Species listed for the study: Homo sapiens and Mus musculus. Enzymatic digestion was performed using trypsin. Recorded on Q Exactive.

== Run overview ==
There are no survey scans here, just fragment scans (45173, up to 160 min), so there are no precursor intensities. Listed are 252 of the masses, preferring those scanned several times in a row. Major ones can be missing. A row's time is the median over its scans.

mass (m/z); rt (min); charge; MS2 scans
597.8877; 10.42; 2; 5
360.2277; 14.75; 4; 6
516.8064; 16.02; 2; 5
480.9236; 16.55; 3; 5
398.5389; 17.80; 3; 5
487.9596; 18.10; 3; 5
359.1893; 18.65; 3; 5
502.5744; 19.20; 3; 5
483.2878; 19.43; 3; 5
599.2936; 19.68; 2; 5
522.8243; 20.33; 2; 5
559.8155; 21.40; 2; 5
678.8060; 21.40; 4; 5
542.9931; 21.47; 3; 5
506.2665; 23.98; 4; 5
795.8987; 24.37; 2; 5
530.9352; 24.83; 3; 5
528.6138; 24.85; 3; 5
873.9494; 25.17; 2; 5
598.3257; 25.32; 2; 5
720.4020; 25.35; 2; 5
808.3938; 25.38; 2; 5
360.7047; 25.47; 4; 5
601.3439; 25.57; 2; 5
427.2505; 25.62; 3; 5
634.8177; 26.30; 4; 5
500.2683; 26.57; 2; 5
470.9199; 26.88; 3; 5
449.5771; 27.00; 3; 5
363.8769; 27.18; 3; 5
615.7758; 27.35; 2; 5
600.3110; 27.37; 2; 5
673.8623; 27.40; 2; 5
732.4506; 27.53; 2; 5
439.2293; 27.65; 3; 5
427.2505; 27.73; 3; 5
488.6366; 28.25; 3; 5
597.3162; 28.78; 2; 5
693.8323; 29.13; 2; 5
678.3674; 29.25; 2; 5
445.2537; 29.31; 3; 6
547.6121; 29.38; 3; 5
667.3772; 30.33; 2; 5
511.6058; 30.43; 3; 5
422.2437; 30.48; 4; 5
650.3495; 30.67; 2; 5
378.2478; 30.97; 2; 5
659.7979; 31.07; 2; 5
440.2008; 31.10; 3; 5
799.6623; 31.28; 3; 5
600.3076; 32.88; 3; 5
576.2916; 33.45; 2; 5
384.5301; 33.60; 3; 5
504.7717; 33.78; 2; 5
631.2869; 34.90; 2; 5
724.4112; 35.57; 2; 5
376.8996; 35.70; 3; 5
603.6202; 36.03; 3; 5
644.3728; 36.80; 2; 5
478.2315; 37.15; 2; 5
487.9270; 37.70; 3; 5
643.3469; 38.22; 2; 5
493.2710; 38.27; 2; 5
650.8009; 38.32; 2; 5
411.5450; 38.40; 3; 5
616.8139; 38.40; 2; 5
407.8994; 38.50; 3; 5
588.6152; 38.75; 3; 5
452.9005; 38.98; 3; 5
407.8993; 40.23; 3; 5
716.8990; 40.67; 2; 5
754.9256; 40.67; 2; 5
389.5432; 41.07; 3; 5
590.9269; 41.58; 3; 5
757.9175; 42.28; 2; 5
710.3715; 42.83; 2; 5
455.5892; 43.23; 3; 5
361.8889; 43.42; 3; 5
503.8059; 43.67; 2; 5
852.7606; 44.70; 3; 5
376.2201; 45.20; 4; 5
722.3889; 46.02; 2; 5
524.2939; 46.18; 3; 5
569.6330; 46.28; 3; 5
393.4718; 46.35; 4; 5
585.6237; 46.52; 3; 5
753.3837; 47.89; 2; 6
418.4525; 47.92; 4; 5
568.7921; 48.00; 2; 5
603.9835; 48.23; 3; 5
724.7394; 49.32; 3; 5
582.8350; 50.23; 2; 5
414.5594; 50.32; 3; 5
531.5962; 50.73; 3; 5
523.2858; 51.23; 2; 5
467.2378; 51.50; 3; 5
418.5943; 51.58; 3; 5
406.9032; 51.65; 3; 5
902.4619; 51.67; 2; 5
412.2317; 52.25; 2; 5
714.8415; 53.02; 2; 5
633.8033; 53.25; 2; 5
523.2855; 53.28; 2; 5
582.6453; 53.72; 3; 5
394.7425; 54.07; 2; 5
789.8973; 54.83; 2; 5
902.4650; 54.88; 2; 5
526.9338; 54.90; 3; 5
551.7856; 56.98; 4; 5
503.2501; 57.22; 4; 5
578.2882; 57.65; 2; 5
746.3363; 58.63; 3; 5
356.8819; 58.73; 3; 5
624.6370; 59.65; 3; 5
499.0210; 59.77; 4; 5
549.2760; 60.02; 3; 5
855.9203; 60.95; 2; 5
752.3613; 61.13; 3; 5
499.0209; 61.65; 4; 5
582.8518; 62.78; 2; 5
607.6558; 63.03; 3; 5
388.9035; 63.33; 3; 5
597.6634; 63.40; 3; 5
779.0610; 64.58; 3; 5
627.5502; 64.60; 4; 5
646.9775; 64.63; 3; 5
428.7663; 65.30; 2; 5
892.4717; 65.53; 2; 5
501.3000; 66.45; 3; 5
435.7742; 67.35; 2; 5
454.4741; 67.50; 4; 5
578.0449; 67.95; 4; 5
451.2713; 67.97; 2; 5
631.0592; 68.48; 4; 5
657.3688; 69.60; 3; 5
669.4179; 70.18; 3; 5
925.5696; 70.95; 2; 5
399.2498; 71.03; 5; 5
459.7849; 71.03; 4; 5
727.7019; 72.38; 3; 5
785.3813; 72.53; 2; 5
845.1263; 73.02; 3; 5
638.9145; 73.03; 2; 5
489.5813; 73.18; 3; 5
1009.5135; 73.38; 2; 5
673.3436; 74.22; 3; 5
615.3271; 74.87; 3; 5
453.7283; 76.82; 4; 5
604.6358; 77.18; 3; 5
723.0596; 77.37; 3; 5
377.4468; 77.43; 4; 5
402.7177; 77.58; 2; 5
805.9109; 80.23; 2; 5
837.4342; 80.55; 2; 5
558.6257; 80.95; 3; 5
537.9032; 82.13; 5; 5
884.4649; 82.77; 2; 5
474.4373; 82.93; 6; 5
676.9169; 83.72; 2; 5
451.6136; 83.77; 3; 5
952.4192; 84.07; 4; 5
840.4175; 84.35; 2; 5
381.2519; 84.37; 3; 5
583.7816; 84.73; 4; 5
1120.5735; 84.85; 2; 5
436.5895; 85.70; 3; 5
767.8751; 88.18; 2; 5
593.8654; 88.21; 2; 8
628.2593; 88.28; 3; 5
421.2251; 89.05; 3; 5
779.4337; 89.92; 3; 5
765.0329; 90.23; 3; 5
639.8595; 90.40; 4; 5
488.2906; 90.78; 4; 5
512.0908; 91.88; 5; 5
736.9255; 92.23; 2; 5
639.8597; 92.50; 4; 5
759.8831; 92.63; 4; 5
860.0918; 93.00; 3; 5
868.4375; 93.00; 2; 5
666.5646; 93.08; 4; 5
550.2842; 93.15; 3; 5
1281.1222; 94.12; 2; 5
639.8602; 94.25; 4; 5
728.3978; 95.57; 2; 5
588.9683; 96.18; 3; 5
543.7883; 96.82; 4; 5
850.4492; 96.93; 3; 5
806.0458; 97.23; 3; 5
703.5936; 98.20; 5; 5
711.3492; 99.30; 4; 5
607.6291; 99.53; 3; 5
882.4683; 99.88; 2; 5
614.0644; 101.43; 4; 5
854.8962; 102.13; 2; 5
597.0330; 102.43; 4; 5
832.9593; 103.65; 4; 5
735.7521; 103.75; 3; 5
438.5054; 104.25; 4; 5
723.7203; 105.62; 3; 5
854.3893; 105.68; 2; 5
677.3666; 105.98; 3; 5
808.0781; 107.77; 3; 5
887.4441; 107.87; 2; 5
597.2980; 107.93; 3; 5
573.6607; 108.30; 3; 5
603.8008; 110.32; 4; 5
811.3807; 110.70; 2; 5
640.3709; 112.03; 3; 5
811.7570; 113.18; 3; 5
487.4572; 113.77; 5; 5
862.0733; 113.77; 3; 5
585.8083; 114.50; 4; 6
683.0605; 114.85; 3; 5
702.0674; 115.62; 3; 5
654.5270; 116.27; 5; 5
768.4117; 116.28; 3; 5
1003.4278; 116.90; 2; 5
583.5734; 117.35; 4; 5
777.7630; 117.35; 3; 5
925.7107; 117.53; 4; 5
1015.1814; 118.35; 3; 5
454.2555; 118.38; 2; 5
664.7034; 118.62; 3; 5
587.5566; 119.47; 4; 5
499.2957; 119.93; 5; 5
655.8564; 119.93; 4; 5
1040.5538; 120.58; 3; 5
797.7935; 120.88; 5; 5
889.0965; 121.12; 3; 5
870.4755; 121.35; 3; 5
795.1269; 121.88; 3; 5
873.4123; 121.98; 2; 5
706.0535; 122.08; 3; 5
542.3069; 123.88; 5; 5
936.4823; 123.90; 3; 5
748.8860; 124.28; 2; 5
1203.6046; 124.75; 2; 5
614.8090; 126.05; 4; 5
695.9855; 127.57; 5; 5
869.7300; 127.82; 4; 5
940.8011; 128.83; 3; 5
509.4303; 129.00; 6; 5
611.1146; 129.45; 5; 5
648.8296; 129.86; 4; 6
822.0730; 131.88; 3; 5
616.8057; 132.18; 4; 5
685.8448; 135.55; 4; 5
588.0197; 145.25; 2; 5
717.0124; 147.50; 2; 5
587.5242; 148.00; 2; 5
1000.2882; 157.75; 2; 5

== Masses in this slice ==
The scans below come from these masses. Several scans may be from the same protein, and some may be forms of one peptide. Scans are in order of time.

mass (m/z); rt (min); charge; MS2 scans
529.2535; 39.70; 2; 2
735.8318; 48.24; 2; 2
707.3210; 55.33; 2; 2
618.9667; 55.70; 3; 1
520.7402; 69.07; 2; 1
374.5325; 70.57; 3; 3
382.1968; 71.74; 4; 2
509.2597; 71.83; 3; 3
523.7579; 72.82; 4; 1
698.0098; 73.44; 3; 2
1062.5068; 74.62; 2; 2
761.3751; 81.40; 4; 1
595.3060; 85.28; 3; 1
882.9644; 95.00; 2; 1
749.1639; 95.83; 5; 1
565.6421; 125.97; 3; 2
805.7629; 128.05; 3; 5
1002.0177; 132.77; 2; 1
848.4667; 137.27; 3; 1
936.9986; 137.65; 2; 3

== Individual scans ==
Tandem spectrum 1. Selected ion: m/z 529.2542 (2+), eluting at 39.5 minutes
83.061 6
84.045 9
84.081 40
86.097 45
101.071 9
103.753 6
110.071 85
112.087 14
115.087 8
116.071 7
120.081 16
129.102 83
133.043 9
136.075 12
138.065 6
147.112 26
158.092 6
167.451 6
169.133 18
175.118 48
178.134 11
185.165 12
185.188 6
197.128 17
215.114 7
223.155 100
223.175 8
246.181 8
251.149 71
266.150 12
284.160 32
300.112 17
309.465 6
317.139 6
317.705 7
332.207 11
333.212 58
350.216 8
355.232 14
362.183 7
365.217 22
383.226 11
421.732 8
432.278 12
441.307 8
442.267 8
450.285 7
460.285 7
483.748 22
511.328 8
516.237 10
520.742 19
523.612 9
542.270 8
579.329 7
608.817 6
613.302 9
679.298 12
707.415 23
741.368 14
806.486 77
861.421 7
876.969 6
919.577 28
Putative peptide: C[Carbamidomethyl]RQAYFGR, 99%
Source protein: Carnitine O-palmitoyltransferase 1, liver isoform (CPT1A, P50416)
Fragment annotation:
83.061 6 ?
84.045 9 imm Q-NH3
84.081 40 ?
86.097 45 ?
101.071 9 imm Q
103.753 6 ?
110.071 85 ?
112.087 14 imm R-NH3
115.087 8 ?
116.071 7 ?
120.081 16 imm F
129.102 83 ?
133.043 9 a1
136.075 12 imm Y
138.065 6 ?
147.112 26 ?
158.092 6 y1-NH3
167.451 6 ?
169.133 18 ?
175.118 48 y1
178.134 11 ?
185.165 12 ?
185.188 6 ?
197.128 17 ?
215.114 7 y2-NH3
223.155 100 ?
223.175 8 ?
246.181 8 ?
251.149 71 ?
266.150 12 ?
284.160 32 ?
300.112 17 b2-NH3
309.465 6 ?
317.139 6 b2
317.705 7 ?
332.207 11 ?
333.212 58 ?
350.216 8 ?
355.232 14 ?
362.183 7 y3-NH3
365.217 22 ?
383.226 11 ?
421.732 8 ?
432.278 12 ?
441.307 8 ?
442.267 8 ?
450.285 7 ?
460.285 7 ?
483.748 22 ?
511.328 8 ?
516.237 10 b4
520.742 19 p-NH3²⁺
523.612 9 ?
542.270 8 y4
579.329 7 ?
608.817 6 ?
613.302 9 y5
679.298 12 b5
707.415 23 ?
741.368 14 y6
806.486 77 ?
861.421 7 ?
876.969 6 ?
919.577 28 ?
Probable co-eluting peptide: HIVKEFKR [z=2] - b2 251.15, b3 350.22, y3 450.29, y5 707.42, y6 806.49, y7 919.58

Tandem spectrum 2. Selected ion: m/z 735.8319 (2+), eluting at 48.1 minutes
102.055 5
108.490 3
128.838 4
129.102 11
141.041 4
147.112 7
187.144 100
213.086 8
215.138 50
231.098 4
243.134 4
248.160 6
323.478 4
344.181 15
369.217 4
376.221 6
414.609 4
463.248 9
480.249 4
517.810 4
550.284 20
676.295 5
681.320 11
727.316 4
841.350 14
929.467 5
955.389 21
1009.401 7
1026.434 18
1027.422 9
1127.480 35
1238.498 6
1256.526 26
Putative peptide: TLETANC[Carbamidomethyl]MSSQTK, 99%
Source protein: Carnitine O-palmitoyltransferase 1, liver isoform (CPT1A, P50416)
Fragment annotation:
102.055 5 imm E
108.490 3 ?
128.838 4 ?
129.102 11 y1-H2O
141.041 4 ?
147.112 7 y1
187.144 100 a2
213.086 8 int ET-H2O
215.138 50 b2
231.098 4 int ET
243.134 4 int LE
248.160 6 y2
323.478 4 ?
344.181 15 b3
369.217 4 ?
376.221 6 y3
414.609 4 ?
463.248 9 y4
480.249 4 ?
517.810 4 ?
550.284 20 y5
676.295 5 y12-H2O²⁺
681.320 11 y6
727.316 4 p-NH3²⁺
841.350 14 y7
929.467 5 ?
955.389 21 y8
1009.401 7 y9-NH3
1026.434 18 y9
1027.422 9 ?
1127.480 35 y10
1238.498 6 y11-H2O
1256.526 26 y11

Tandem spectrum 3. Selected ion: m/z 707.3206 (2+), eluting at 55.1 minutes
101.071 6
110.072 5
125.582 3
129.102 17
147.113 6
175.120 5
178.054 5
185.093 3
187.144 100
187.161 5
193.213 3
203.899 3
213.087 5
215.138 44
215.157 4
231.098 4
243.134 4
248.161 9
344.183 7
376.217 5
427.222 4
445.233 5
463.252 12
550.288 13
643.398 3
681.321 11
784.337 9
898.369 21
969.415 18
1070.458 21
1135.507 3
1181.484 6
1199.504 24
Against scan 2, this peptide measures about 57.02 Da lighter. Recurring here: that scan's b2, b3, y1, y2, y3, y4, y5 and y6. Moved by the same mass: that scan's y7 to 784.34, y8 to 898.37, y9 to 969.42, y10 to 1070.46, y11 to 1199.50.
Putative peptide: TLETANCMSSQTK, 99%
Source protein: Carnitine O-palmitoyltransferase 1, liver isoform (CPT1A, P50416)
Fragment annotation:
101.071 6 imm Q
110.072 5 ?
125.582 3 ?
129.102 17 y1-H2O
147.113 6 y1
175.120 5 ?
178.054 5 ?
185.093 3 ?
187.144 100 a2
187.161 5 ?
193.213 3 ?
203.899 3 ?
213.087 5 int ET-H2O
215.138 44 b2
215.157 4 ?
231.098 4 int ET
243.134 4 int LE
248.161 9 y2
344.183 7 b3
376.217 5 y3
427.222 4 b4-H2O
445.233 5 b4
463.252 12 y4
550.288 13 y5
643.398 3 ?
681.321 11 y6
784.337 9 y7
898.369 21 y8
969.415 18 y9
1070.458 21 y10
1135.507 3 ?
1181.484 6 y11-H2O
1199.504 24 y11

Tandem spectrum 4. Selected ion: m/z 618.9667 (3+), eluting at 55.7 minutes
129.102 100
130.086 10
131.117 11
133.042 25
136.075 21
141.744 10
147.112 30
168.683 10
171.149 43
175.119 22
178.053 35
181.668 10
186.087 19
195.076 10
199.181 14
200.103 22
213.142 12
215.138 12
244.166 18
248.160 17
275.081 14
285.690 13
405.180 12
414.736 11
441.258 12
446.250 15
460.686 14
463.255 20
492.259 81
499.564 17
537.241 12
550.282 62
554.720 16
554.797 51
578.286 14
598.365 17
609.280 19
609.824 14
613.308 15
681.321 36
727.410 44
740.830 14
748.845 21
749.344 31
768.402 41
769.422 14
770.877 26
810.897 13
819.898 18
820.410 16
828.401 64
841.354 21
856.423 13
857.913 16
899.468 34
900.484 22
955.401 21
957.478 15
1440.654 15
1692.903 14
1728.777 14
Putative peptide: INRTLETANC[Carbamidomethyl]MSSQTK as its M+1 isotope, 99%
Source protein: Carnitine O-palmitoyltransferase 1, liver isoform (CPT1A, P50416)
Fragment annotation:
129.102 100 y1-H2O
130.086 10 y1-NH3
131.117 11 ?
133.042 25 imm C(cam)
136.075 21 ?
141.744 10 ?
147.112 30 y1
168.683 10 ?
171.149 43 ?
175.119 22 ?
178.053 35 ?
181.668 10 ?
186.087 19 ?
195.076 10 ?
199.181 14 ?
200.103 22 ?
213.142 12 ?
215.138 12 ?
244.166 18 ?
248.160 17 y2
275.081 14 ?
285.690 13 ?
405.180 12 ?
414.736 11 b7²⁺
441.258 12 ?
446.250 15 ?
460.686 14 ?
463.255 20 y4
492.259 81 ?
499.564 17 ?
537.241 12 ?
550.282 62 y5
554.720 16 ?
554.797 51 ?
578.286 14 b10-H2O²⁺
598.365 17 b5
609.280 19 ?
609.824 14 ?
613.308 15 ?
681.321 36 y6
727.410 44 b6
740.830 14 ?
748.845 21 ?
749.344 31 ?
768.402 41 ?
769.422 14 ?
770.877 26 ?
810.897 13 ?
819.898 18 ?
820.410 16 ?
828.401 64 ?
841.354 21 y7
856.423 13 ?
857.913 16 ?
899.468 34 ?
900.484 22 ?
955.401 21 y8
957.478 15 ?
1440.654 15 ?
1692.903 14 ?
1728.777 14 ?

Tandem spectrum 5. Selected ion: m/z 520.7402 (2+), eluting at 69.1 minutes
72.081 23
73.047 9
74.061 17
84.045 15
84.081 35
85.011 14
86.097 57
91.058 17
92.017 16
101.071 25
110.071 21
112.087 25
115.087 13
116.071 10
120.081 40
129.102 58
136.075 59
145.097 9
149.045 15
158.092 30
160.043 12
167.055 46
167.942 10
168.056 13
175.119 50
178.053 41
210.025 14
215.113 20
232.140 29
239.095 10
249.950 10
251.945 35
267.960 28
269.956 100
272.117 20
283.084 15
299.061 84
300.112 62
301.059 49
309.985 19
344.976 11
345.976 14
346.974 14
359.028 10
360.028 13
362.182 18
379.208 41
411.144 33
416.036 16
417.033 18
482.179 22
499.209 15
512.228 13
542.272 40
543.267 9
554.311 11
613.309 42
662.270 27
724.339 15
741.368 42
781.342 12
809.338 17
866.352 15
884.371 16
Relative to scan 1, this peptide measures about 17.03 Da lighter. Shared peaks include scan 1's y1, y4, y5 and y6. Shifted by that mass: that scan's b2 to 300.11, b4 to 499.21, b5 to 662.27.
Putative peptide: C[Pyro-carbamidomethyl]RQAYFGR, 75%
Source protein: Carnitine O-palmitoyltransferase 1, liver isoform (CPT1A, P50416), if the peptide is right
Fragment annotation:
72.081 23 ?
73.047 9 ?
74.061 17 ?
84.045 15 imm Q-NH3
84.081 35 ?
85.011 14 ?
86.097 57 ?
91.058 17 ?
92.017 16 ?
101.071 25 imm Q
110.071 21 ?
112.087 25 imm R-NH3
115.087 13 ?
116.071 10 ?
120.081 40 imm F
129.102 58 ?
136.075 59 imm Y
145.097 9 ?
149.045 15 ?
158.092 30 y1-NH3
160.043 12 ?
167.055 46 ?
167.942 10 ?
168.056 13 ?
175.119 50 y1
178.053 41 ?
210.025 14 ?
215.113 20 y2-NH3
232.140 29 y2
239.095 10 ?
249.950 10 ?
251.945 35 ?
267.960 28 ?
269.956 100 ?
272.117 20 a2
283.084 15 b2-NH3
299.061 84 ?
300.112 62 b2
301.059 49 ?
309.985 19 ?
344.976 11 ?
345.976 14 ?
346.974 14 ?
359.028 10 ?
360.028 13 ?
362.182 18 y3-NH3
379.208 41 y3
411.144 33 b3-NH3
416.036 16 ?
417.033 18 ?
482.179 22 b4-NH3
499.209 15 b4
512.228 13 p-NH3²⁺
542.272 40 y4
543.267 9 ?
554.311 11 ?
613.309 42 y5
662.270 27 b5
724.339 15 y6-NH3
741.368 42 y6
781.342 12 a6
809.338 17 b6
866.352 15 b7
884.371 16 ?

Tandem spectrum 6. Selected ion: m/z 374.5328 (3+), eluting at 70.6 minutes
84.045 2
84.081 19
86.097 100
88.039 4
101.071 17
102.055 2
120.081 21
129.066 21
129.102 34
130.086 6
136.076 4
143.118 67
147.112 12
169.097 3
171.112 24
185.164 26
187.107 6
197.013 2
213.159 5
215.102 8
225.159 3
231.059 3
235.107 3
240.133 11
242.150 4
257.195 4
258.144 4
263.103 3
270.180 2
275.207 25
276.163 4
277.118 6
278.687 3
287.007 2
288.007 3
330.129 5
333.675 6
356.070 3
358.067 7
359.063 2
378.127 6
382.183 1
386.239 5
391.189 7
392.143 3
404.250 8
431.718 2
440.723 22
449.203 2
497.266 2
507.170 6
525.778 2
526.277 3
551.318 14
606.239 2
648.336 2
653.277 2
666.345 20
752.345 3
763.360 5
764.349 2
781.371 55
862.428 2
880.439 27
Putative peptide: AGLVDDFEKK, 99%
Source protein: ATP synthase peripheral stalk subunit d, mitochondrial (ATP5PD, O75947)
Fragment annotation:
84.045 2 imm E-H2O
84.081 19 imm K-NH3
86.097 100 imm L/I
88.039 4 imm D
101.071 17 a2
102.055 2 imm E
120.081 21 imm F
129.066 21 b2
129.102 34 y1-H2O
130.086 6 y1-NH3
136.076 4 ?
143.118 67 int GL-CO
147.112 12 y1
169.097 3 ?
171.112 24 int GL
185.164 26 int LV-CO
187.107 6 int VD-CO
197.013 2 ?
213.159 5 int LV
215.102 8 int VD
225.159 3 ?
231.059 3 int DD
235.107 3 int DF-CO
240.133 11 int EK-H2O
242.150 4 b3
257.195 4 y2-H2O
258.144 4 int EK
263.103 3 int DF
270.180 2 int GLV
275.207 25 y2
276.163 4 y4²⁺
277.118 6 int FE
278.687 3 ?
287.007 2 ?
288.007 3 ?
330.129 5 int VDD
333.675 6 y5²⁺
356.070 3 ?
358.067 7 ?
359.063 2 ?
378.127 6 int DDF
382.183 1 y6-H2O²⁺
386.239 5 y3-H2O
391.189 7 y6²⁺
392.143 3 int DFE
404.250 8 y3
431.718 2 y7-H2O²⁺
440.723 22 y7²⁺
449.203 2 ?
497.266 2 y8²⁺
507.170 6 int DDFE
525.778 2 y9²⁺
526.277 3 y9²⁺ isotope
551.318 14 y4
606.239 2 ?
648.336 2 y5-H2O
653.277 2 ?
666.345 20 y5
752.345 3 ?
763.360 5 y6-H2O
764.349 2 y6-NH3
781.371 55 y6
862.428 2 y7-H2O
880.439 27 y7

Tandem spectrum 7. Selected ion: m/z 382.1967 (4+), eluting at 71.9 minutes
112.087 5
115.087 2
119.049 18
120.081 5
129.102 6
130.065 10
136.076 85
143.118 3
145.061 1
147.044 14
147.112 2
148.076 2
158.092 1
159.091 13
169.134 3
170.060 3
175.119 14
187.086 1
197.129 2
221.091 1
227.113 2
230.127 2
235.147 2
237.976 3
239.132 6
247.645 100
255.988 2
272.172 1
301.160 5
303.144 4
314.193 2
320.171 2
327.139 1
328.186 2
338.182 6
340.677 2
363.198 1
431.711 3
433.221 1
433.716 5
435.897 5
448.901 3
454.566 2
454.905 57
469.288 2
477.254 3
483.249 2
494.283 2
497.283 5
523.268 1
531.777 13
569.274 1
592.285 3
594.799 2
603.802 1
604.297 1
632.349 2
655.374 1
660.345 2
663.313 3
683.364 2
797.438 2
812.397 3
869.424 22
Putative peptide: YGSRPVWADYRR, 99%
Source protein: Small ribosomal subunit protein mS40 (MRPS18B, Q9Y676)
Fragment annotation:
112.087 5 imm R-NH3
115.087 2 ?
119.049 18 ?
120.081 5 ?
129.102 6 ?
130.065 10 ?
136.076 85 imm Y
143.118 3 ?
145.061 1 int GS
147.044 14 ?
147.112 2 ?
148.076 2 ?
158.092 1 y1-NH3
159.091 13 imm W
169.134 3 int PV-CO
170.060 3 ?
175.119 14 y1
187.086 1 ?
197.129 2 int PV
221.091 1 b2
227.113 2 ?
230.127 2 ?
235.147 2 ?
237.976 3 ?
239.132 6 y3-NH3²⁺
247.645 100 y3²⁺
255.988 2 ?
272.172 1 ?
301.160 5 int GSR
303.144 4 ?
314.193 2 y2-NH3
320.171 2 int YR
327.139 1 ?
328.186 2 ?
338.182 6 ?
340.677 2 y5²⁺
363.198 1 ?
431.711 3 ?
433.221 1 ?
433.716 5 y6²⁺
435.897 5 y10³⁺
448.901 3 ?
454.566 2 ?
454.905 57 y11³⁺
469.288 2 ?
477.254 3 y3-NH3
483.249 2 y7²⁺
494.283 2 y3
497.283 5 ?
523.268 1 y8-NH3²⁺
531.777 13 y8²⁺
569.274 1 int PVWAD
592.285 3 y4-NH3
594.799 2 ?
603.802 1 ?
604.297 1 ?
632.349 2 a6
655.374 1 ?
660.345 2 b6
663.313 3 y5-NH3
683.364 2 ?
797.438 2 ?
812.397 3 ?
869.424 22 ?

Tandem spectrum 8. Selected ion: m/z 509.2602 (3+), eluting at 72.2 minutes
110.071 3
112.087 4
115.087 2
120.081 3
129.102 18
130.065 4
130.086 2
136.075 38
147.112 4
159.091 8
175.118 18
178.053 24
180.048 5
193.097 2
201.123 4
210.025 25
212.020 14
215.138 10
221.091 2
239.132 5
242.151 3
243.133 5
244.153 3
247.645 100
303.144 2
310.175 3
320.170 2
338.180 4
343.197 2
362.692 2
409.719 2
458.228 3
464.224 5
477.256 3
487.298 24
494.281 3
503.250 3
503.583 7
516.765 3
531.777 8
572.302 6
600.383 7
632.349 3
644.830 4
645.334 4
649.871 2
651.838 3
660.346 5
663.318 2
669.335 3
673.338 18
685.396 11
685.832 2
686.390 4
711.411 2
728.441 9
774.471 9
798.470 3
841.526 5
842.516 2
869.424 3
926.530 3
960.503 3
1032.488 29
The same neutral mass as scan 7, in a different charge state and at about the same time. Shared peaks include scan 7's b2, b6, y1, y3, y3²⁺ and y8²⁺.
Putative peptide: YGSRPVWADYRR, 90%
Source protein: Small ribosomal subunit protein mS40 (MRPS18B, Q9Y676)
Fragment annotation:
110.071 3 ?
112.087 4 imm R-NH3
115.087 2 ?
120.081 3 ?
129.102 18 ?
130.065 4 ?
130.086 2 ?
136.075 38 imm Y
147.112 4 ?
159.091 8 imm W
175.118 18 y1
178.053 24 ?
180.048 5 ?
193.097 2 a2
201.123 4 ?
210.025 25 ?
212.020 14 ?
215.138 10 ?
221.091 2 b2
239.132 5 y3-NH3²⁺
242.151 3 ?
243.133 5 ?
244.153 3 ?
247.645 100 y3²⁺
303.144 2 ?
310.175 3 ?
320.170 2 int YR
338.180 4 ?
343.197 2 ?
362.692 2 ?
409.719 2 ?
458.228 3 ?
464.224 5 b4
477.256 3 y3-NH3
487.298 24 ?
494.281 3 y3
503.250 3 p-H2O³⁺
503.583 7 p-NH3³⁺
516.765 3 ?
531.777 8 y8²⁺
572.302 6 ?
600.383 7 ?
632.349 3 a6
644.830 4 y10-NH3²⁺
645.334 4 y10-NH3²⁺ isotope
649.871 2 ?
651.838 3 ?
660.346 5 b6
663.318 2 y5-NH3
669.335 3 ?
673.338 18 y11-NH3²⁺
685.396 11 ?
685.832 2 ?
686.390 4 ?
711.411 2 ?
728.441 9 ?
774.471 9 ?
798.470 3 ?
841.526 5 ?
842.516 2 ?
869.424 3 ?
926.530 3 ?
960.503 3 ?
1032.488 29 b9

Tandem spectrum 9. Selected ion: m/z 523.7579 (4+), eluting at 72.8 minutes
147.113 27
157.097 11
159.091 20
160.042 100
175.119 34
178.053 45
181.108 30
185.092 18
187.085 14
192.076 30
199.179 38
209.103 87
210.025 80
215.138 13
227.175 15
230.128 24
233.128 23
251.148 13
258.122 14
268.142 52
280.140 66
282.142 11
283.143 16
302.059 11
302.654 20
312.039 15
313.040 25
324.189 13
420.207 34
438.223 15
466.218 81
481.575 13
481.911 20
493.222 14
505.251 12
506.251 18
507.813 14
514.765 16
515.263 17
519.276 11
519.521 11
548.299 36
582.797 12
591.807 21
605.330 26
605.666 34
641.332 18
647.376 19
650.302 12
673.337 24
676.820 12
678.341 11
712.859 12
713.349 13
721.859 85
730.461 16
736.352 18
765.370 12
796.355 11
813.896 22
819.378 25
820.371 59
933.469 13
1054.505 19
Putative peptide: AHAWPSPYKDYEVKKEGS, 99%
Source protein: Retinoic acid-induced protein 3 (GPRC5A, Q8NFJ5)
Fragment annotation:
147.113 27 ?
157.097 11 ?
159.091 20 imm W
160.042 100 ?
175.119 34 ?
178.053 45 ?
181.108 30 a2
185.092 18 ?
187.085 14 ?
192.076 30 ?
199.179 38 ?
209.103 87 b2
210.025 80 ?
215.138 13 ?
227.175 15 ?
230.128 24 ?
233.128 23 ?
251.148 13 ?
258.122 14 ?
268.142 52 ?
280.140 66 b3
282.142 11 b5²⁺
283.143 16 ?
302.059 11 ?
302.654 20 ?
312.039 15 ?
313.040 25 ?
324.189 13 y6²⁺
420.207 34 y4
438.223 15 a4
466.218 81 b4
481.575 13 y12³⁺
481.911 20 y12³⁺ isotope
493.222 14 ?
505.251 12 ?
506.251 18 ?
507.813 14 ?
514.765 16 ?
515.263 17 ?
519.276 11 ?
519.521 11 ?
548.299 36 y5
582.797 12 y10-H2O²⁺
591.807 21 y10²⁺
605.330 26 ?
605.666 34 ?
641.332 18 ?
647.376 19 y6
650.302 12 b6
673.337 24 y11²⁺
676.820 12 ?
678.341 11 ?
712.859 12 y12-H2O²⁺
713.349 13 y12-NH3²⁺
721.859 85 y12²⁺
730.461 16 ?
736.352 18 ?
765.370 12 y13²⁺
796.355 11 ?
813.896 22 y14²⁺
819.378 25 ?
820.371 59 ?
933.469 13 y16-H2O²⁺
1054.505 19 y9

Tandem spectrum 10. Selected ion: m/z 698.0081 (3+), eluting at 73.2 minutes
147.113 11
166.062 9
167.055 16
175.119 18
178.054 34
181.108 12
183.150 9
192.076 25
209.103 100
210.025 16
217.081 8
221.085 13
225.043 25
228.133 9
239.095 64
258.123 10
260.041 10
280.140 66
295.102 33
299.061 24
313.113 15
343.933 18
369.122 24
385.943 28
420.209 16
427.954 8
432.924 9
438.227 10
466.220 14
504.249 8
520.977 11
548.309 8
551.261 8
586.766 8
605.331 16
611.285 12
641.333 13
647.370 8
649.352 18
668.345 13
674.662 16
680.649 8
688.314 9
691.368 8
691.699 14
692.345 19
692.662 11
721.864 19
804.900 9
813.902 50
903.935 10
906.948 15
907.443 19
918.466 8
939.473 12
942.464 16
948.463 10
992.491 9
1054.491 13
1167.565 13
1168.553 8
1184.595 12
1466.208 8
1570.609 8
The same neutral mass as scan 9, in a different charge state and at about the same time. The peaks in common include that scan's b3, b4, y4, y5, y6, y9, y12²⁺ and y14²⁺.
Putative peptide: AHAWPSPYKDYEVKKEGS, 99%
Source protein: Retinoic acid-induced protein 3 (GPRC5A, Q8NFJ5)
Fragment annotation:
147.113 11 ?
166.062 9 ?
167.055 16 ?
175.119 18 ?
178.054 34 ?
181.108 12 a2
183.150 9 ?
192.076 25 ?
209.103 100 b2
210.025 16 ?
217.081 8 ?
221.085 13 ?
225.043 25 ?
228.133 9 ?
239.095 64 ?
258.123 10 ?
260.041 10 ?
280.140 66 b3
295.102 33 ?
299.061 24 ?
313.113 15 ?
343.933 18 ?
369.122 24 ?
385.943 28 ?
420.209 16 y4
427.954 8 ?
432.924 9 ?
438.227 10 a4
466.220 14 b4
504.249 8 ?
520.977 11 ?
548.309 8 y5
551.261 8 ?
586.766 8 ?
605.331 16 ?
611.285 12 ?
641.333 13 ?
647.370 8 y6
649.352 18 ?
668.345 13 ?
674.662 16 ?
680.649 8 ?
688.314 9 ?
691.368 8 ?
691.699 14 ?
692.345 19 p-NH3³⁺
692.662 11 ?
721.864 19 y12²⁺
804.900 9 y14-H2O²⁺
813.902 50 y14²⁺
903.935 10 ?
906.948 15 y15²⁺
907.443 19 y15²⁺ isotope
918.466 8 ?
939.473 12 y8
942.464 16 y16²⁺
948.463 10 ?
992.491 9 ?
1054.491 13 y9
1167.565 13 ?
1168.553 8 ?
1184.595 12 ?
1466.208 8 ?
1570.609 8 ?

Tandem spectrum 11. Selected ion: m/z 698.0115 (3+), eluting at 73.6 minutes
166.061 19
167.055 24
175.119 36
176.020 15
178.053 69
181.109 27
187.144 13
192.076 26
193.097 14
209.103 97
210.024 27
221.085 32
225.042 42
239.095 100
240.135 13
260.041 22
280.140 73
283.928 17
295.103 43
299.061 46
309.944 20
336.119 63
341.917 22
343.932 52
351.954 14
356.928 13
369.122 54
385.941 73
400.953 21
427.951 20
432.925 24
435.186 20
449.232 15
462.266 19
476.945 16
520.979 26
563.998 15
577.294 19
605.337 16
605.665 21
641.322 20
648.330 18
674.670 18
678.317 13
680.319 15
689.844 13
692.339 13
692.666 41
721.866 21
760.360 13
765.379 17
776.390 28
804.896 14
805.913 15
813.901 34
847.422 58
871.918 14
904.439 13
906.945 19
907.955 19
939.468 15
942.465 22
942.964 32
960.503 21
Same neutral mass as scan 9, at another charge. Recurring here: that scan's b2, b3, y12²⁺, y13²⁺ and y14²⁺.
Putative peptide: AHAWPSPYKDYEVKKEGS, 90%
Source protein: Retinoic acid-induced protein 3 (GPRC5A, Q8NFJ5)
Fragment annotation:
166.061 19 ?
167.055 24 ?
175.119 36 ?
176.020 15 ?
178.053 69 ?
181.109 27 a2
187.144 13 ?
192.076 26 ?
193.097 14 ?
209.103 97 b2
210.024 27 ?
221.085 32 ?
225.042 42 ?
239.095 100 ?
240.135 13 ?
260.041 22 ?
280.140 73 b3
283.928 17 ?
295.103 43 ?
299.061 46 ?
309.944 20 ?
336.119 63 ?
341.917 22 ?
343.932 52 ?
351.954 14 ?
356.928 13 ?
369.122 54 ?
385.941 73 ?
400.953 21 ?
427.951 20 ?
432.925 24 ?
435.186 20 ?
449.232 15 ?
462.266 19 ?
476.945 16 ?
520.979 26 ?
563.998 15 ?
577.294 19 ?
605.337 16 ?
605.665 21 ?
641.322 20 ?
648.330 18 ?
674.670 18 ?
678.317 13 ?
680.319 15 ?
689.844 13 ?
692.339 13 p-NH3³⁺
692.666 41 ?
721.866 21 y12²⁺
760.360 13 ?
765.379 17 y13²⁺
776.390 28 ?
804.896 14 y14-H2O²⁺
805.913 15 ?
813.901 34 y14²⁺
847.422 58 ?
871.918 14 ?
904.439 13 ?
906.945 19 y15²⁺
907.955 19 ?
939.468 15 y8
942.465 22 y16²⁺
942.964 32 y16²⁺ isotope
960.503 21 ?
Probable co-eluting peptide: GYDVIAQAQSGTGK [z=2] - b3 336.12, b4 435.19, y5 449.23, y6 577.29, y7 648.33, y8 776.39, y9 847.42

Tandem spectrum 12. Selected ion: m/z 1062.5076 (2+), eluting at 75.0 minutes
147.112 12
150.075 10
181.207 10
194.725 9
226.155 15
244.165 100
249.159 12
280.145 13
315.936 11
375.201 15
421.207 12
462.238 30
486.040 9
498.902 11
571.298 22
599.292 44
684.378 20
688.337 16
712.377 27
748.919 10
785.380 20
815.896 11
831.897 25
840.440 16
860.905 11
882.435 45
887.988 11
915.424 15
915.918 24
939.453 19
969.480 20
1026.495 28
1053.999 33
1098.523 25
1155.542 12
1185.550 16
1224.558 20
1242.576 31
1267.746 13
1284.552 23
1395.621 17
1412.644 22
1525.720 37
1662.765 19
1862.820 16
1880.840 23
Putative peptide: LYQGHLQEESGPPPESMPK, 99%
Source protein: Small ribosomal subunit protein mS40 (MRPS18B, Q9Y676)
Fragment annotation:
147.112 12 y1
150.075 10 ?
181.207 10 ?
194.725 9 ?
226.155 15 y2-H2O
244.165 100 y2
249.159 12 a2
280.145 13 ?
315.936 11 ?
375.201 15 y3
421.207 12 int PPPE
462.238 30 b4
486.040 9 ?
498.902 11 ?
571.298 22 a5
599.292 44 b5
684.378 20 a6
688.337 16 y6
712.377 27 b6
748.919 10 ?
785.380 20 y7
815.896 11 ?
831.897 25 b15²⁺
840.440 16 b7
860.905 11 ?
882.435 45 y8
887.988 11 ?
915.424 15 y17-H2O²⁺
915.918 24 y17-NH3²⁺
939.453 19 y9
969.480 20 b8
1026.495 28 y10
1053.999 33 p-NH3²⁺
1098.523 25 b9
1155.542 12 y11
1185.550 16 b10
1224.558 20 b11-H2O
1242.576 31 b11
1267.746 13 ?
1284.552 23 y12
1395.621 17 y13-NH3
1412.644 22 y13
1525.720 37 y14
1662.765 19 b15
1862.820 16 b17-H2O
1880.840 23 b17

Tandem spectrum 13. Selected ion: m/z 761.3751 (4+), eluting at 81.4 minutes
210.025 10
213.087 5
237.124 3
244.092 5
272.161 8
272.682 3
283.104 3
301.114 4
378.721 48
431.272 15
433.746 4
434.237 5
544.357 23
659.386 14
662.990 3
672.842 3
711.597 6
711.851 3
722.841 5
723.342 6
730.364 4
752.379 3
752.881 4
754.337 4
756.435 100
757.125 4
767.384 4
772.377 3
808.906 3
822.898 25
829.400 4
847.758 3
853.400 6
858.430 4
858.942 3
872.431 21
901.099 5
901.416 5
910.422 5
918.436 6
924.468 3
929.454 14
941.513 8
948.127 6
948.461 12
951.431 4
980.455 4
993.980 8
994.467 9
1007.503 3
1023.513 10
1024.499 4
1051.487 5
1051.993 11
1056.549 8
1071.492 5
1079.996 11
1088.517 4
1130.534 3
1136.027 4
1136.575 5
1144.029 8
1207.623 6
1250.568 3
Putative peptide: SIAAC[Carbamidomethyl]HNVGLLAHDGQVNEDGQPDLGKAR, 99%
Source protein: Cytochrome c oxidase assembly factor 7 (COA7, Q96BR5)
Fragment annotation:
210.025 10 ?
213.087 5 int PD
237.124 3 ?
244.092 5 int NE
272.161 8 b3
272.682 3 y5²⁺
283.104 3 ?
301.114 4 int DGQ
378.721 48 y7²⁺
431.272 15 y4
433.746 4 y8-H2O²⁺
434.237 5 y8-NH3²⁺
544.357 23 y5
659.386 14 y6
662.990 3 b19³⁺
672.842 3 b13²⁺
711.597 6 ?
711.851 3 ?
722.841 5 ?
723.342 6 ?
730.364 4 b14²⁺
752.379 3 ?
752.881 4 ?
754.337 4 b7
756.435 100 y7
757.125 4 p-NH3⁴⁺
767.384 4 ?
772.377 3 ?
808.906 3 ?
822.898 25 b16²⁺
829.400 4 ?
847.758 3 ?
853.400 6 b8
858.430 4 ?
858.942 3 ?
872.431 21 b17²⁺
901.099 5 ?
901.416 5 ?
910.422 5 b9
918.436 6 y17²⁺
924.468 3 ?
929.454 14 b18²⁺
941.513 8 y9
948.127 6 y27³⁺
948.461 12 y27³⁺ isotope
951.431 4 ?
980.455 4 ?
993.980 8 b19²⁺
994.467 9 ?
1007.503 3 ?
1023.513 10 b10
1024.499 4 ?
1051.487 5 b20²⁺
1051.993 11 b20²⁺ isotope
1056.549 8 y10
1071.492 5 b21-NH3²⁺
1079.996 11 b21²⁺
1088.517 4 ?
1130.534 3 ?
1136.027 4 ?
1136.575 5 b11
1144.029 8 b22²⁺
1207.623 6 b12
1250.568 3 ?

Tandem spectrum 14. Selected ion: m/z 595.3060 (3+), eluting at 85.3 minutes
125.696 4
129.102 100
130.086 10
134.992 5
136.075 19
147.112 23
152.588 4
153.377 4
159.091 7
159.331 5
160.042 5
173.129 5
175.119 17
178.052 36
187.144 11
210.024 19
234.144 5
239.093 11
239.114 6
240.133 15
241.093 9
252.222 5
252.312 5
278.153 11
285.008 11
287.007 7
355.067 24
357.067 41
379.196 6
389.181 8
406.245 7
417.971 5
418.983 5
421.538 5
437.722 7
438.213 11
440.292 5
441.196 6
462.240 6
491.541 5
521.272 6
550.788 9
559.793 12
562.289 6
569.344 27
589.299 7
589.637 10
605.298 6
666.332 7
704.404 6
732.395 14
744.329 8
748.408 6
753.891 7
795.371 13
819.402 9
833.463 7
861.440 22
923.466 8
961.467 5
Putative peptide: ARIVEYEKEMEKMK, 99%
Source protein: ATP synthase peripheral stalk subunit d, mitochondrial (ATP5PD, O75947)
Fragment annotation:
125.696 4 ?
129.102 100 y1-H2O
130.086 10 y1-NH3
134.992 5 ?
136.075 19 imm Y
147.112 23 y1
152.588 4 ?
153.377 4 ?
159.091 7 ?
159.331 5 ?
160.042 5 ?
173.129 5 ?
175.119 17 ?
178.052 36 ?
187.144 11 ?
210.024 19 ?
234.144 5 ?
239.093 11 ?
239.114 6 ?
240.133 15 ?
241.093 9 ?
252.222 5 ?
252.312 5 ?
278.153 11 y2
285.008 11 ?
287.007 7 ?
355.067 24 ?
357.067 41 ?
379.196 6 ?
389.181 8 y6-H2O²⁺
406.245 7 y3
417.971 5 ?
418.983 5 ?
421.538 5 ?
437.722 7 ?
438.213 11 ?
440.292 5 b4
441.196 6 ?
462.240 6 y7²⁺
491.541 5 ?
521.272 6 ?
550.788 9 b9-H2O²⁺
559.793 12 b9²⁺
562.289 6 ?
569.344 27 b5
589.299 7 p-H2O³⁺
589.637 10 p-NH3³⁺
605.298 6 ?
666.332 7 y5
704.404 6 a6
732.395 14 b6
744.329 8 ?
748.408 6 ?
753.891 7 b12²⁺
795.371 13 y6
819.402 9 b13²⁺
833.463 7 ?
861.440 22 b7
923.466 8 y7
961.467 5 ?

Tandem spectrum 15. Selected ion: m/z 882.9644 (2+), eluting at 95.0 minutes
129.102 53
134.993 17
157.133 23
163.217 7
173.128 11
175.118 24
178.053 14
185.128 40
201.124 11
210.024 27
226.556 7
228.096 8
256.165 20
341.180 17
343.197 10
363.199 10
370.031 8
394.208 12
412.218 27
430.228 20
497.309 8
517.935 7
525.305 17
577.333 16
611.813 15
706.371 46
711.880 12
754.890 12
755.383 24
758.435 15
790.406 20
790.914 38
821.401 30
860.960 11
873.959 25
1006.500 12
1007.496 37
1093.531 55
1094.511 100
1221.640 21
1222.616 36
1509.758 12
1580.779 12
Putative peptide: AIASSLKSWN[Deamidated]ETLTSR, 99%
Source protein: ATP synthase peripheral stalk subunit d, mitochondrial (ATP5PD, O75947)
Fragment annotation:
129.102 53 ?
134.993 17 ?
157.133 23 a2
163.217 7 ?
173.128 11 int SL-CO
175.118 24 y1
178.053 14 ?
185.128 40 b2
201.124 11 int SL
210.024 27 ?
226.556 7 ?
228.096 8 ?
256.165 20 b3
341.180 17 ?
343.197 10 b4
363.199 10 y3
370.031 8 ?
394.208 12 ?
412.218 27 b5-H2O
430.228 20 b5
497.309 8 ?
517.935 7 ?
525.305 17 b6-H2O
577.333 16 y5
611.813 15 y10²⁺
706.371 46 y6
711.880 12 ?
754.890 12 ?
755.383 24 y13²⁺
758.435 15 b8
790.406 20 ?
790.914 38 y14²⁺
821.401 30 y7
860.960 11 ?
873.959 25 p-H2O²⁺
1006.500 12 ?
1007.496 37 y8
1093.531 55 ?
1094.511 100 y9
1221.640 21 ?
1222.616 36 y10
1509.758 12 y13
1580.779 12 y14

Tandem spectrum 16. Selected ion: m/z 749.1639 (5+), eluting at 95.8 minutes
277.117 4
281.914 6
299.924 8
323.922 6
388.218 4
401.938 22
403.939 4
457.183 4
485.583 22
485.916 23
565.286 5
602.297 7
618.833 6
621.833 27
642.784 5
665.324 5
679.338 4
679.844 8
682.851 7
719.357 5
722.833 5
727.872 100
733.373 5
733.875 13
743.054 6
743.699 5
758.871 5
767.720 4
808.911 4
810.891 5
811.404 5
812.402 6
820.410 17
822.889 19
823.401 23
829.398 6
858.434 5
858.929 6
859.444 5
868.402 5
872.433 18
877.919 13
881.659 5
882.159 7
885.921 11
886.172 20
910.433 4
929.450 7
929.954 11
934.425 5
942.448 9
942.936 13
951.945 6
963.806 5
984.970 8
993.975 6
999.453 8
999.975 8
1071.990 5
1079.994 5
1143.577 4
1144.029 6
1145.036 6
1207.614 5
Putative peptide: SIAAC[Carbamidomethyl]HNVGLLAHDGQVNEDGQPDLGKARDYYTR as its M+1 isotope, 90%
Source protein: Cytochrome c oxidase assembly factor 7 (COA7, Q96BR5)
Fragment annotation:
277.117 4 ?
281.914 6 ?
299.924 8 ?
323.922 6 ?
388.218 4 ?
401.938 22 ?
403.939 4 ?
457.183 4 ?
485.583 22 y12³⁺
485.916 23 y12³⁺ isotope
565.286 5 y9²⁺
602.297 7 y4
618.833 6 ?
621.833 27 y10²⁺
642.784 5 ?
665.324 5 ?
679.338 4 y11²⁺
679.844 8 y11²⁺ isotope
682.851 7 ?
719.357 5 y12-NH3²⁺
722.833 5 ?
727.872 100 y12²⁺
733.373 5 ?
733.875 13 ?
743.054 6 ?
743.699 5 ?
758.871 5 b15²⁺
767.720 4 ?
808.911 4 ?
810.891 5 ?
811.404 5 y14-H2O²⁺
812.402 6 ?
820.410 17 y14²⁺
822.889 19 b16²⁺
823.401 23 ?
829.398 6 ?
858.434 5 ?
858.929 6 ?
859.444 5 ?
868.402 5 ?
872.433 18 b17²⁺
877.919 13 y15²⁺
881.659 5 ?
882.159 7 ?
885.921 11 ?
886.172 20 ?
910.433 4 b9
929.450 7 b18²⁺
929.954 11 b18²⁺ isotope
934.425 5 ?
942.448 9 y16²⁺
942.936 13 ?
951.945 6 ?
963.806 5 ?
984.970 8 b19-H2O²⁺
993.975 6 b19²⁺
999.453 8 y17²⁺
999.975 8 ?
1071.990 5 ?
1079.994 5 b21²⁺
1143.577 4 ?
1144.029 6 b22²⁺
1145.036 6 ?
1207.614 5 b12

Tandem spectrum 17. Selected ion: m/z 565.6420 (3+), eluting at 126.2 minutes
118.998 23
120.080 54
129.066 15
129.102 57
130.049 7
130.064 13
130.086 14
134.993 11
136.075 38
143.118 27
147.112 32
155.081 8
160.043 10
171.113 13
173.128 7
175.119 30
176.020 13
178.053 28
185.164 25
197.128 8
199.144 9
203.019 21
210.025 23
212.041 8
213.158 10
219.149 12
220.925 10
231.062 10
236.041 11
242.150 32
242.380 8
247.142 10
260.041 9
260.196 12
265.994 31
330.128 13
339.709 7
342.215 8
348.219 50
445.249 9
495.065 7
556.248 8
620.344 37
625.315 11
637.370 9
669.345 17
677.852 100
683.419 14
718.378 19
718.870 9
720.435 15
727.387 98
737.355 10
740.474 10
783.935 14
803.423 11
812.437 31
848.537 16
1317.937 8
Against scan 6, this peptide measures about 573.33 Da heavier. The peaks in common include scan 6's b2, b3 and y1. Shifted by that mass, divided by the ion's charge: that scan's y2 to 848.54 (y7 here), y5²⁺ to 620.34 (y10²⁺ here), y6²⁺ to 677.85 (y11²⁺ here), y7²⁺ to 727.39 (y12²⁺ here), y8²⁺ to 783.94 (y13²⁺ here).
Putative peptide: AGLVDDFEKKFNALK, 99%
Source protein: ATP synthase peripheral stalk subunit d, mitochondrial (ATP5PD, O75947)
Fragment annotation:
118.998 23 ?
120.080 54 imm F
129.066 15 b2
129.102 57 y1-H2O
130.049 7 ?
130.064 13 ?
130.086 14 y1-NH3
134.993 11 ?
136.075 38 ?
143.118 27 int GL-CO
147.112 32 y1
155.081 8 ?
160.043 10 ?
171.113 13 int GL
173.128 7 ?
175.119 30 ?
176.020 13 ?
178.053 28 ?
185.164 25 int LV-CO
197.128 8 ?
199.144 9 ?
203.019 21 ?
210.025 23 ?
212.041 8 ?
213.158 10 int LV
219.149 12 ?
220.925 10 ?
231.062 10 int DD
236.041 11 ?
242.150 32 b3
242.380 8 ?
247.142 10 ?
260.041 9 ?
260.196 12 y2
265.994 31 ?
330.128 13 int VDD
339.709 7 ?
342.215 8 ?
348.219 50 ?
445.249 9 ?
495.065 7 ?
556.248 8 ?
620.344 37 y10²⁺
625.315 11 ?
637.370 9 ?
669.345 17 y11-NH3²⁺
677.852 100 y11²⁺
683.419 14 ?
718.378 19 ?
718.870 9 y12-NH3²⁺
720.435 15 y6
727.387 98 y12²⁺
737.355 10 ?
740.474 10 ?
783.935 14 y13²⁺
803.423 11 y14-H2O²⁺
812.437 31 y14²⁺
848.537 16 y7
1317.937 8 ?

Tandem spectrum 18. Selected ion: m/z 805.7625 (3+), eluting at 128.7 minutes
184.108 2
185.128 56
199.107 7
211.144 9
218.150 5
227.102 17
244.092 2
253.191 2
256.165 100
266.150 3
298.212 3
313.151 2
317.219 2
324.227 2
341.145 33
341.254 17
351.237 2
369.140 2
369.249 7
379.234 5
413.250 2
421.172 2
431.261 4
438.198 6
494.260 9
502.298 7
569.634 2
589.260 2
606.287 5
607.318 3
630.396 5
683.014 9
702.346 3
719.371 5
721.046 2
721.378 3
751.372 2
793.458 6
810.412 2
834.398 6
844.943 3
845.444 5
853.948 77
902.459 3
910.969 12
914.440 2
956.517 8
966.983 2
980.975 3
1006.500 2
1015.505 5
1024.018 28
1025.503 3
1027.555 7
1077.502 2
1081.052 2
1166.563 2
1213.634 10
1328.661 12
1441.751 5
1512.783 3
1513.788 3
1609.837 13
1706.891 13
Putative peptide: LAALPENPPAIDWAYYKANVAK, 99%
Source protein: ATP synthase peripheral stalk subunit d, mitochondrial (ATP5PD, O75947)
Fragment annotation:
184.108 2 ?
185.128 56 b2
199.107 7 int PE-CO
211.144 9 int LP
218.150 5 y2
227.102 17 int PE
244.092 2 int EN
253.191 2 ?
256.165 100 b3
266.150 3 int PPA
298.212 3 ?
313.151 2 ?
317.219 2 y3
324.227 2 ?
341.145 33 int PEN
341.254 17 a4
351.237 2 b4-H2O
369.140 2 ?
369.249 7 b4
379.234 5 int PPAI
413.250 2 y4-H2O
421.172 2 ?
431.261 4 y4
438.198 6 int PENP
494.260 9 int PPAID
502.298 7 y5
569.634 2 ?
589.260 2 ?
606.287 5 int PENPPA
607.318 3 y10²⁺
630.396 5 y6
683.014 9 ?
702.346 3 ?
719.371 5 ?
721.046 2 ?
721.378 3 y12²⁺
751.372 2 ?
793.458 6 y7
810.412 2 ?
834.398 6 ?
844.943 3 y15-H2O²⁺
845.444 5 y15-H2O²⁺ isotope
853.948 77 y15²⁺
902.459 3 y16-NH3²⁺
910.969 12 y16²⁺
914.440 2 ?
956.517 8 y8
966.983 2 y17-NH3²⁺
980.975 3 ?
1006.500 2 ?
1015.505 5 y18-NH3²⁺
1024.018 28 y18²⁺
1025.503 3 ?
1027.555 7 y9
1077.502 2 ?
1081.052 2 ?
1166.563 2 ?
1213.634 10 y10
1328.661 12 y11
1441.751 5 y12
1512.783 3 y13
1513.788 3 y13 isotope
1609.837 13 y14
1706.891 13 y15

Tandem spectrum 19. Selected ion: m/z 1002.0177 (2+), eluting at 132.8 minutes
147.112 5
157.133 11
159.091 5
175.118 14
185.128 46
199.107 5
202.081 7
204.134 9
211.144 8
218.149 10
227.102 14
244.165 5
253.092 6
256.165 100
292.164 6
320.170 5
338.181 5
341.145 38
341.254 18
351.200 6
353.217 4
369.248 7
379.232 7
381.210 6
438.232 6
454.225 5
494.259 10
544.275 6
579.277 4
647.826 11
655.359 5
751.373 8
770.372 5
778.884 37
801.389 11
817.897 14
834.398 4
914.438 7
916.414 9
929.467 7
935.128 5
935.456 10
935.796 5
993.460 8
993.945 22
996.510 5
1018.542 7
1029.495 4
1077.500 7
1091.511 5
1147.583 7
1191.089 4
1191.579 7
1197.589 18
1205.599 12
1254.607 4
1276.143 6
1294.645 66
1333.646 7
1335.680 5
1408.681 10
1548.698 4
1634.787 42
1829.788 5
Relative to scan 18, the neutral mass is about 412.24 Da lighter. Shared peaks include scan 18's b2, b3 and b4. Shifted by that mass: scan 18's y6 to 218.15 (y2 here), y7 to 381.21 (y3 here), y8 to 544.28 (y4 here), y10 to 801.39 (y6 here), y11 to 916.41 (y7 here).
Putative peptide: LAALPENPPAIDWAYYKA, 99%
Source protein: ATP synthase peripheral stalk subunit d, mitochondrial (ATP5PD, O75947)
Fragment annotation:
147.112 5 ?
157.133 11 a2
159.091 5 imm W
175.118 14 ?
185.128 46 b2
199.107 5 int PE-CO
202.081 7 ?
204.134 9 ?
211.144 8 int LP
218.149 10 y2
227.102 14 int PE
244.165 5 ?
253.092 6 ?
256.165 100 b3
292.164 6 int YK
320.170 5 ?
338.181 5 ?
341.145 38 int PEN
341.254 18 a4
351.200 6 ?
353.217 4 int AALP
369.248 7 b4
379.232 7 int PPAI
381.210 6 y3
438.232 6 ?
454.225 5 int LPEN
494.259 10 int PPAID
544.275 6 y4
579.277 4 ?
647.826 11 y11²⁺
655.359 5 ?
751.373 8 ?
770.372 5 ?
778.884 37 ?
801.389 11 y6
817.897 14 y14²⁺
834.398 4 ?
914.438 7 ?
916.414 9 y7
929.467 7 ?
935.128 5 ?
935.456 10 ?
935.796 5 ?
993.460 8 ?
993.945 22 ?
996.510 5 ?
1018.542 7 ?
1029.495 4 y8
1077.500 7 ?
1091.511 5 ?
1147.583 7 ?
1191.089 4 ?
1191.579 7 ?
1197.589 18 y10
1205.599 12 ?
1254.607 4 ?
1276.143 6 ?
1294.645 66 y11
1333.646 7 ?
1335.680 5 ?
1408.681 10 y12
1548.698 4 ?
1634.787 42 y14
1829.788 5 ?

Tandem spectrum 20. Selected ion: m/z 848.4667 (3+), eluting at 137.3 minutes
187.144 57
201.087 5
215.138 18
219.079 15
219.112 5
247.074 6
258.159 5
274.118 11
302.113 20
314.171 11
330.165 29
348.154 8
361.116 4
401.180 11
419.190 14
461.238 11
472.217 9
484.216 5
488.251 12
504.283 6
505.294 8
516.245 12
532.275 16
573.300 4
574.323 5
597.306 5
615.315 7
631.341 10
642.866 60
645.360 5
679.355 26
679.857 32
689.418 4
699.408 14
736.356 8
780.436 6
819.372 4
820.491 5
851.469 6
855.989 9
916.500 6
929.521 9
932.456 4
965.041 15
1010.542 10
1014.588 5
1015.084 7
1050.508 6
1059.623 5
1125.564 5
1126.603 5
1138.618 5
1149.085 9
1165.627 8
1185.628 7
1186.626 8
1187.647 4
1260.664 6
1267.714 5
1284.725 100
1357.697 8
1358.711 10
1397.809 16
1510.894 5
Putative peptide: TIDWVAFAEIIPQNQKAIASSLK, 99%
Source protein: ATP synthase peripheral stalk subunit d, mitochondrial (ATP5PD, O75947)
Fragment annotation:
187.144 57 a2
201.087 5 int AE
215.138 18 b2
219.079 15 ?
219.112 5 int AF
247.074 6 ?
258.159 5 ?
274.118 11 int DW-CO
302.113 20 int DW
314.171 11 int AEI
330.165 29 b3
348.154 8 int FAE
361.116 4 ?
401.180 11 int DWV
419.190 14 int AFAE
461.238 11 int FAEI
472.217 9 int DWVA
484.216 5 ?
488.251 12 a4
504.283 6 ?
505.294 8 y5
516.245 12 b4
532.275 16 ?
573.300 4 ?
574.323 5 ?
597.306 5 b5-H2O
615.315 7 b5
631.341 10 ?
642.866 60 y12²⁺
645.360 5 ?
679.355 26 ?
679.857 32 ?
689.418 4 y7
699.408 14 y13²⁺
736.356 8 ?
780.436 6 ?
819.372 4 ?
820.491 5 ?
851.469 6 ?
855.989 9 y16²⁺
916.500 6 ?
929.521 9 y17²⁺
932.456 4 ?
965.041 15 y18²⁺
1010.542 10 ?
1014.588 5 ?
1015.084 7 ?
1050.508 6 ?
1059.623 5 y10
1125.564 5 ?
1126.603 5 ?
1138.618 5 ?
1149.085 9 ?
1165.627 8 ?
1185.628 7 ?
1186.626 8 ?
1187.647 4 ?
1260.664 6 ?
1267.714 5 ?
1284.725 100 y12
1357.697 8 ?
1358.711 10 ?
1397.809 16 y13
1510.894 5 y14

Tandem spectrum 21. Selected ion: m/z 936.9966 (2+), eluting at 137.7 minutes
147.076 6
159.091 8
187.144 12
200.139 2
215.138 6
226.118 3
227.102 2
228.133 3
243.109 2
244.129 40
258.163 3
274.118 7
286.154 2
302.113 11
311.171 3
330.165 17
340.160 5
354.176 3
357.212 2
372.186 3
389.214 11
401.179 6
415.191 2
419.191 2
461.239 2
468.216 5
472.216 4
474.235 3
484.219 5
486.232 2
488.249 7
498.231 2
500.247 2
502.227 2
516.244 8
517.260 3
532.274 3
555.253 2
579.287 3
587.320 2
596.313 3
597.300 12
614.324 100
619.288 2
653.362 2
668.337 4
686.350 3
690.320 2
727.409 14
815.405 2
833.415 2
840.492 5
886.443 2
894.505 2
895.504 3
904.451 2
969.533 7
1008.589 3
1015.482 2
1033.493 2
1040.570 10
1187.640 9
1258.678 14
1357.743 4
Against scan 20, the neutral mass is about 670.40 Da lighter. Recurring here: scan 20's b2, b3 and b4. Shifted by that mass: that scan's y10 to 389.21 (y3 here), y12 to 614.32 (y5 here), y13 to 727.41 (y6 here), y14 to 840.49 (y7 here).
Putative peptide: TIDWVAFAEIIPQNQK, 99%
Source protein: ATP synthase peripheral stalk subunit d, mitochondrial (ATP5PD, O75947)
Fragment annotation:
147.076 6 ?
159.091 8 imm W
187.144 12 a2
200.139 2 ?
215.138 6 b2
226.118 3 int PQ
227.102 2 ?
228.133 3 ?
243.109 2 int QN
244.129 40 ?
258.163 3 ?
274.118 7 int DW-CO
286.154 2 int WV
302.113 11 int DW
311.171 3 ?
330.165 17 b3
340.160 5 int PQN
354.176 3 ?
357.212 2 ?
372.186 3 y3-NH3
389.214 11 y3
401.179 6 int DWV
415.191 2 ?
419.191 2 int AFAE
461.239 2 int FAEI
468.216 5 int PQNQ
472.216 4 int DWVA
474.235 3 ?
484.219 5 ?
486.232 2 ?
488.249 7 a4
498.231 2 b4-H2O
500.247 2 y4-NH3
502.227 2 ?
516.244 8 b4
517.260 3 ?
532.274 3 ?
555.253 2 ?
579.287 3 ?
587.320 2 ?
596.313 3 ?
597.300 12 b5-H2O
614.324 100 y5
619.288 2 ?
653.362 2 ?
668.337 4 b6-H2O
686.350 3 b6
690.320 2 ?
727.409 14 y6
815.405 2 b7-H2O
833.415 2 b7
840.492 5 y7
886.443 2 b8-H2O
894.505 2 ?
895.504 3 ?
904.451 2 b8
969.533 7 y8
1008.589 3 ?
1015.482 2 b9-H2O
1033.493 2 b9
1040.570 10 y9
1187.640 9 y10
1258.678 14 y11
1357.743 4 y12

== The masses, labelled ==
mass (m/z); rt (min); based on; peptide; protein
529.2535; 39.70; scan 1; C[Carbamidomethyl]RQAYFGR; CPT1A
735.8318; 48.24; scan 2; TLETANC[Carbamidomethyl]MSSQTK; CPT1A
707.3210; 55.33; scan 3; TLETANCMSSQTK; CPT1A
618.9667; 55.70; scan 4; INRTLETANC[Carbamidomethyl]MSSQTK as its M+1 isotope; CPT1A
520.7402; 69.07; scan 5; C[Pyro-carbamidomethyl]RQAYFGR (uncertain); CPT1A, if the peptide is right
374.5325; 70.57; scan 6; AGLVDDFEKK; ATP5PD
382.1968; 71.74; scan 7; YGSRPVWADYRR; MRPS18B
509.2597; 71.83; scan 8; YGSRPVWADYRR; MRPS18B
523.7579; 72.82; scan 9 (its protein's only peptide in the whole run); AHAWPSPYKDYEVKKEGS; GPRC5A (rests on one peptide)
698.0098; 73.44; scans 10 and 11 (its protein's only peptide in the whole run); AHAWPSPYKDYEVKKEGS; GPRC5A (rests on one peptide)
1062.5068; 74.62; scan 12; LYQGHLQEESGPPPESMPK; MRPS18B
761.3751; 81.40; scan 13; SIAAC[Carbamidomethyl]HNVGLLAHDGQVNEDGQPDLGKAR; COA7
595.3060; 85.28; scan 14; ARIVEYEKEMEKMK; ATP5PD
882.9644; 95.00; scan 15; AIASSLKSWN[Deamidated]ETLTSR; ATP5PD
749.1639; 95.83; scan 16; SIAAC[Carbamidomethyl]HNVGLLAHDGQVNEDGQPDLGKARDYYTR as its M+1 isotope; COA7
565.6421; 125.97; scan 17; AGLVDDFEKKFNALK; ATP5PD
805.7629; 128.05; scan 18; LAALPENPPAIDWAYYKANVAK; ATP5PD
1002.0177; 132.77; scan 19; LAALPENPPAIDWAYYKA; ATP5PD
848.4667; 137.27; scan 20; TIDWVAFAEIIPQNQKAIASSLK; ATP5PD
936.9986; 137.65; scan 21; TIDWVAFAEIIPQNQK; ATP5PD

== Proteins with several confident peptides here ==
- Scans 1, 2, 3 and 4: 3 peptides of Carnitine O-palmitoyltransferase 1, liver isoform (CPT1A, P50416). These scans cover residues 87-102 and 394-401 of its 773 residues. Scan 5 may belong here too.
- Scans 6, 14, 15, 17, 18, 19, 20 and 21: 8 peptides of ATP synthase peripheral stalk subunit d, mitochondrial (ATP5PD, O75947). These scans cover residues 10-78 and 110-123 of its 161 residues.
- Scans 7, 8 and 12: 2 peptides of Small ribosomal subunit protein mS40 (MRPS18B, Q9Y676). These scans cover residues 68-79 and 219-237 of its 258 residues.
- Scans 13 and 16: 2 peptides of Cytochrome c oxidase assembly factor 7 (COA7, Q96BR5). These scans cover residues 107-140 of its 231 residues.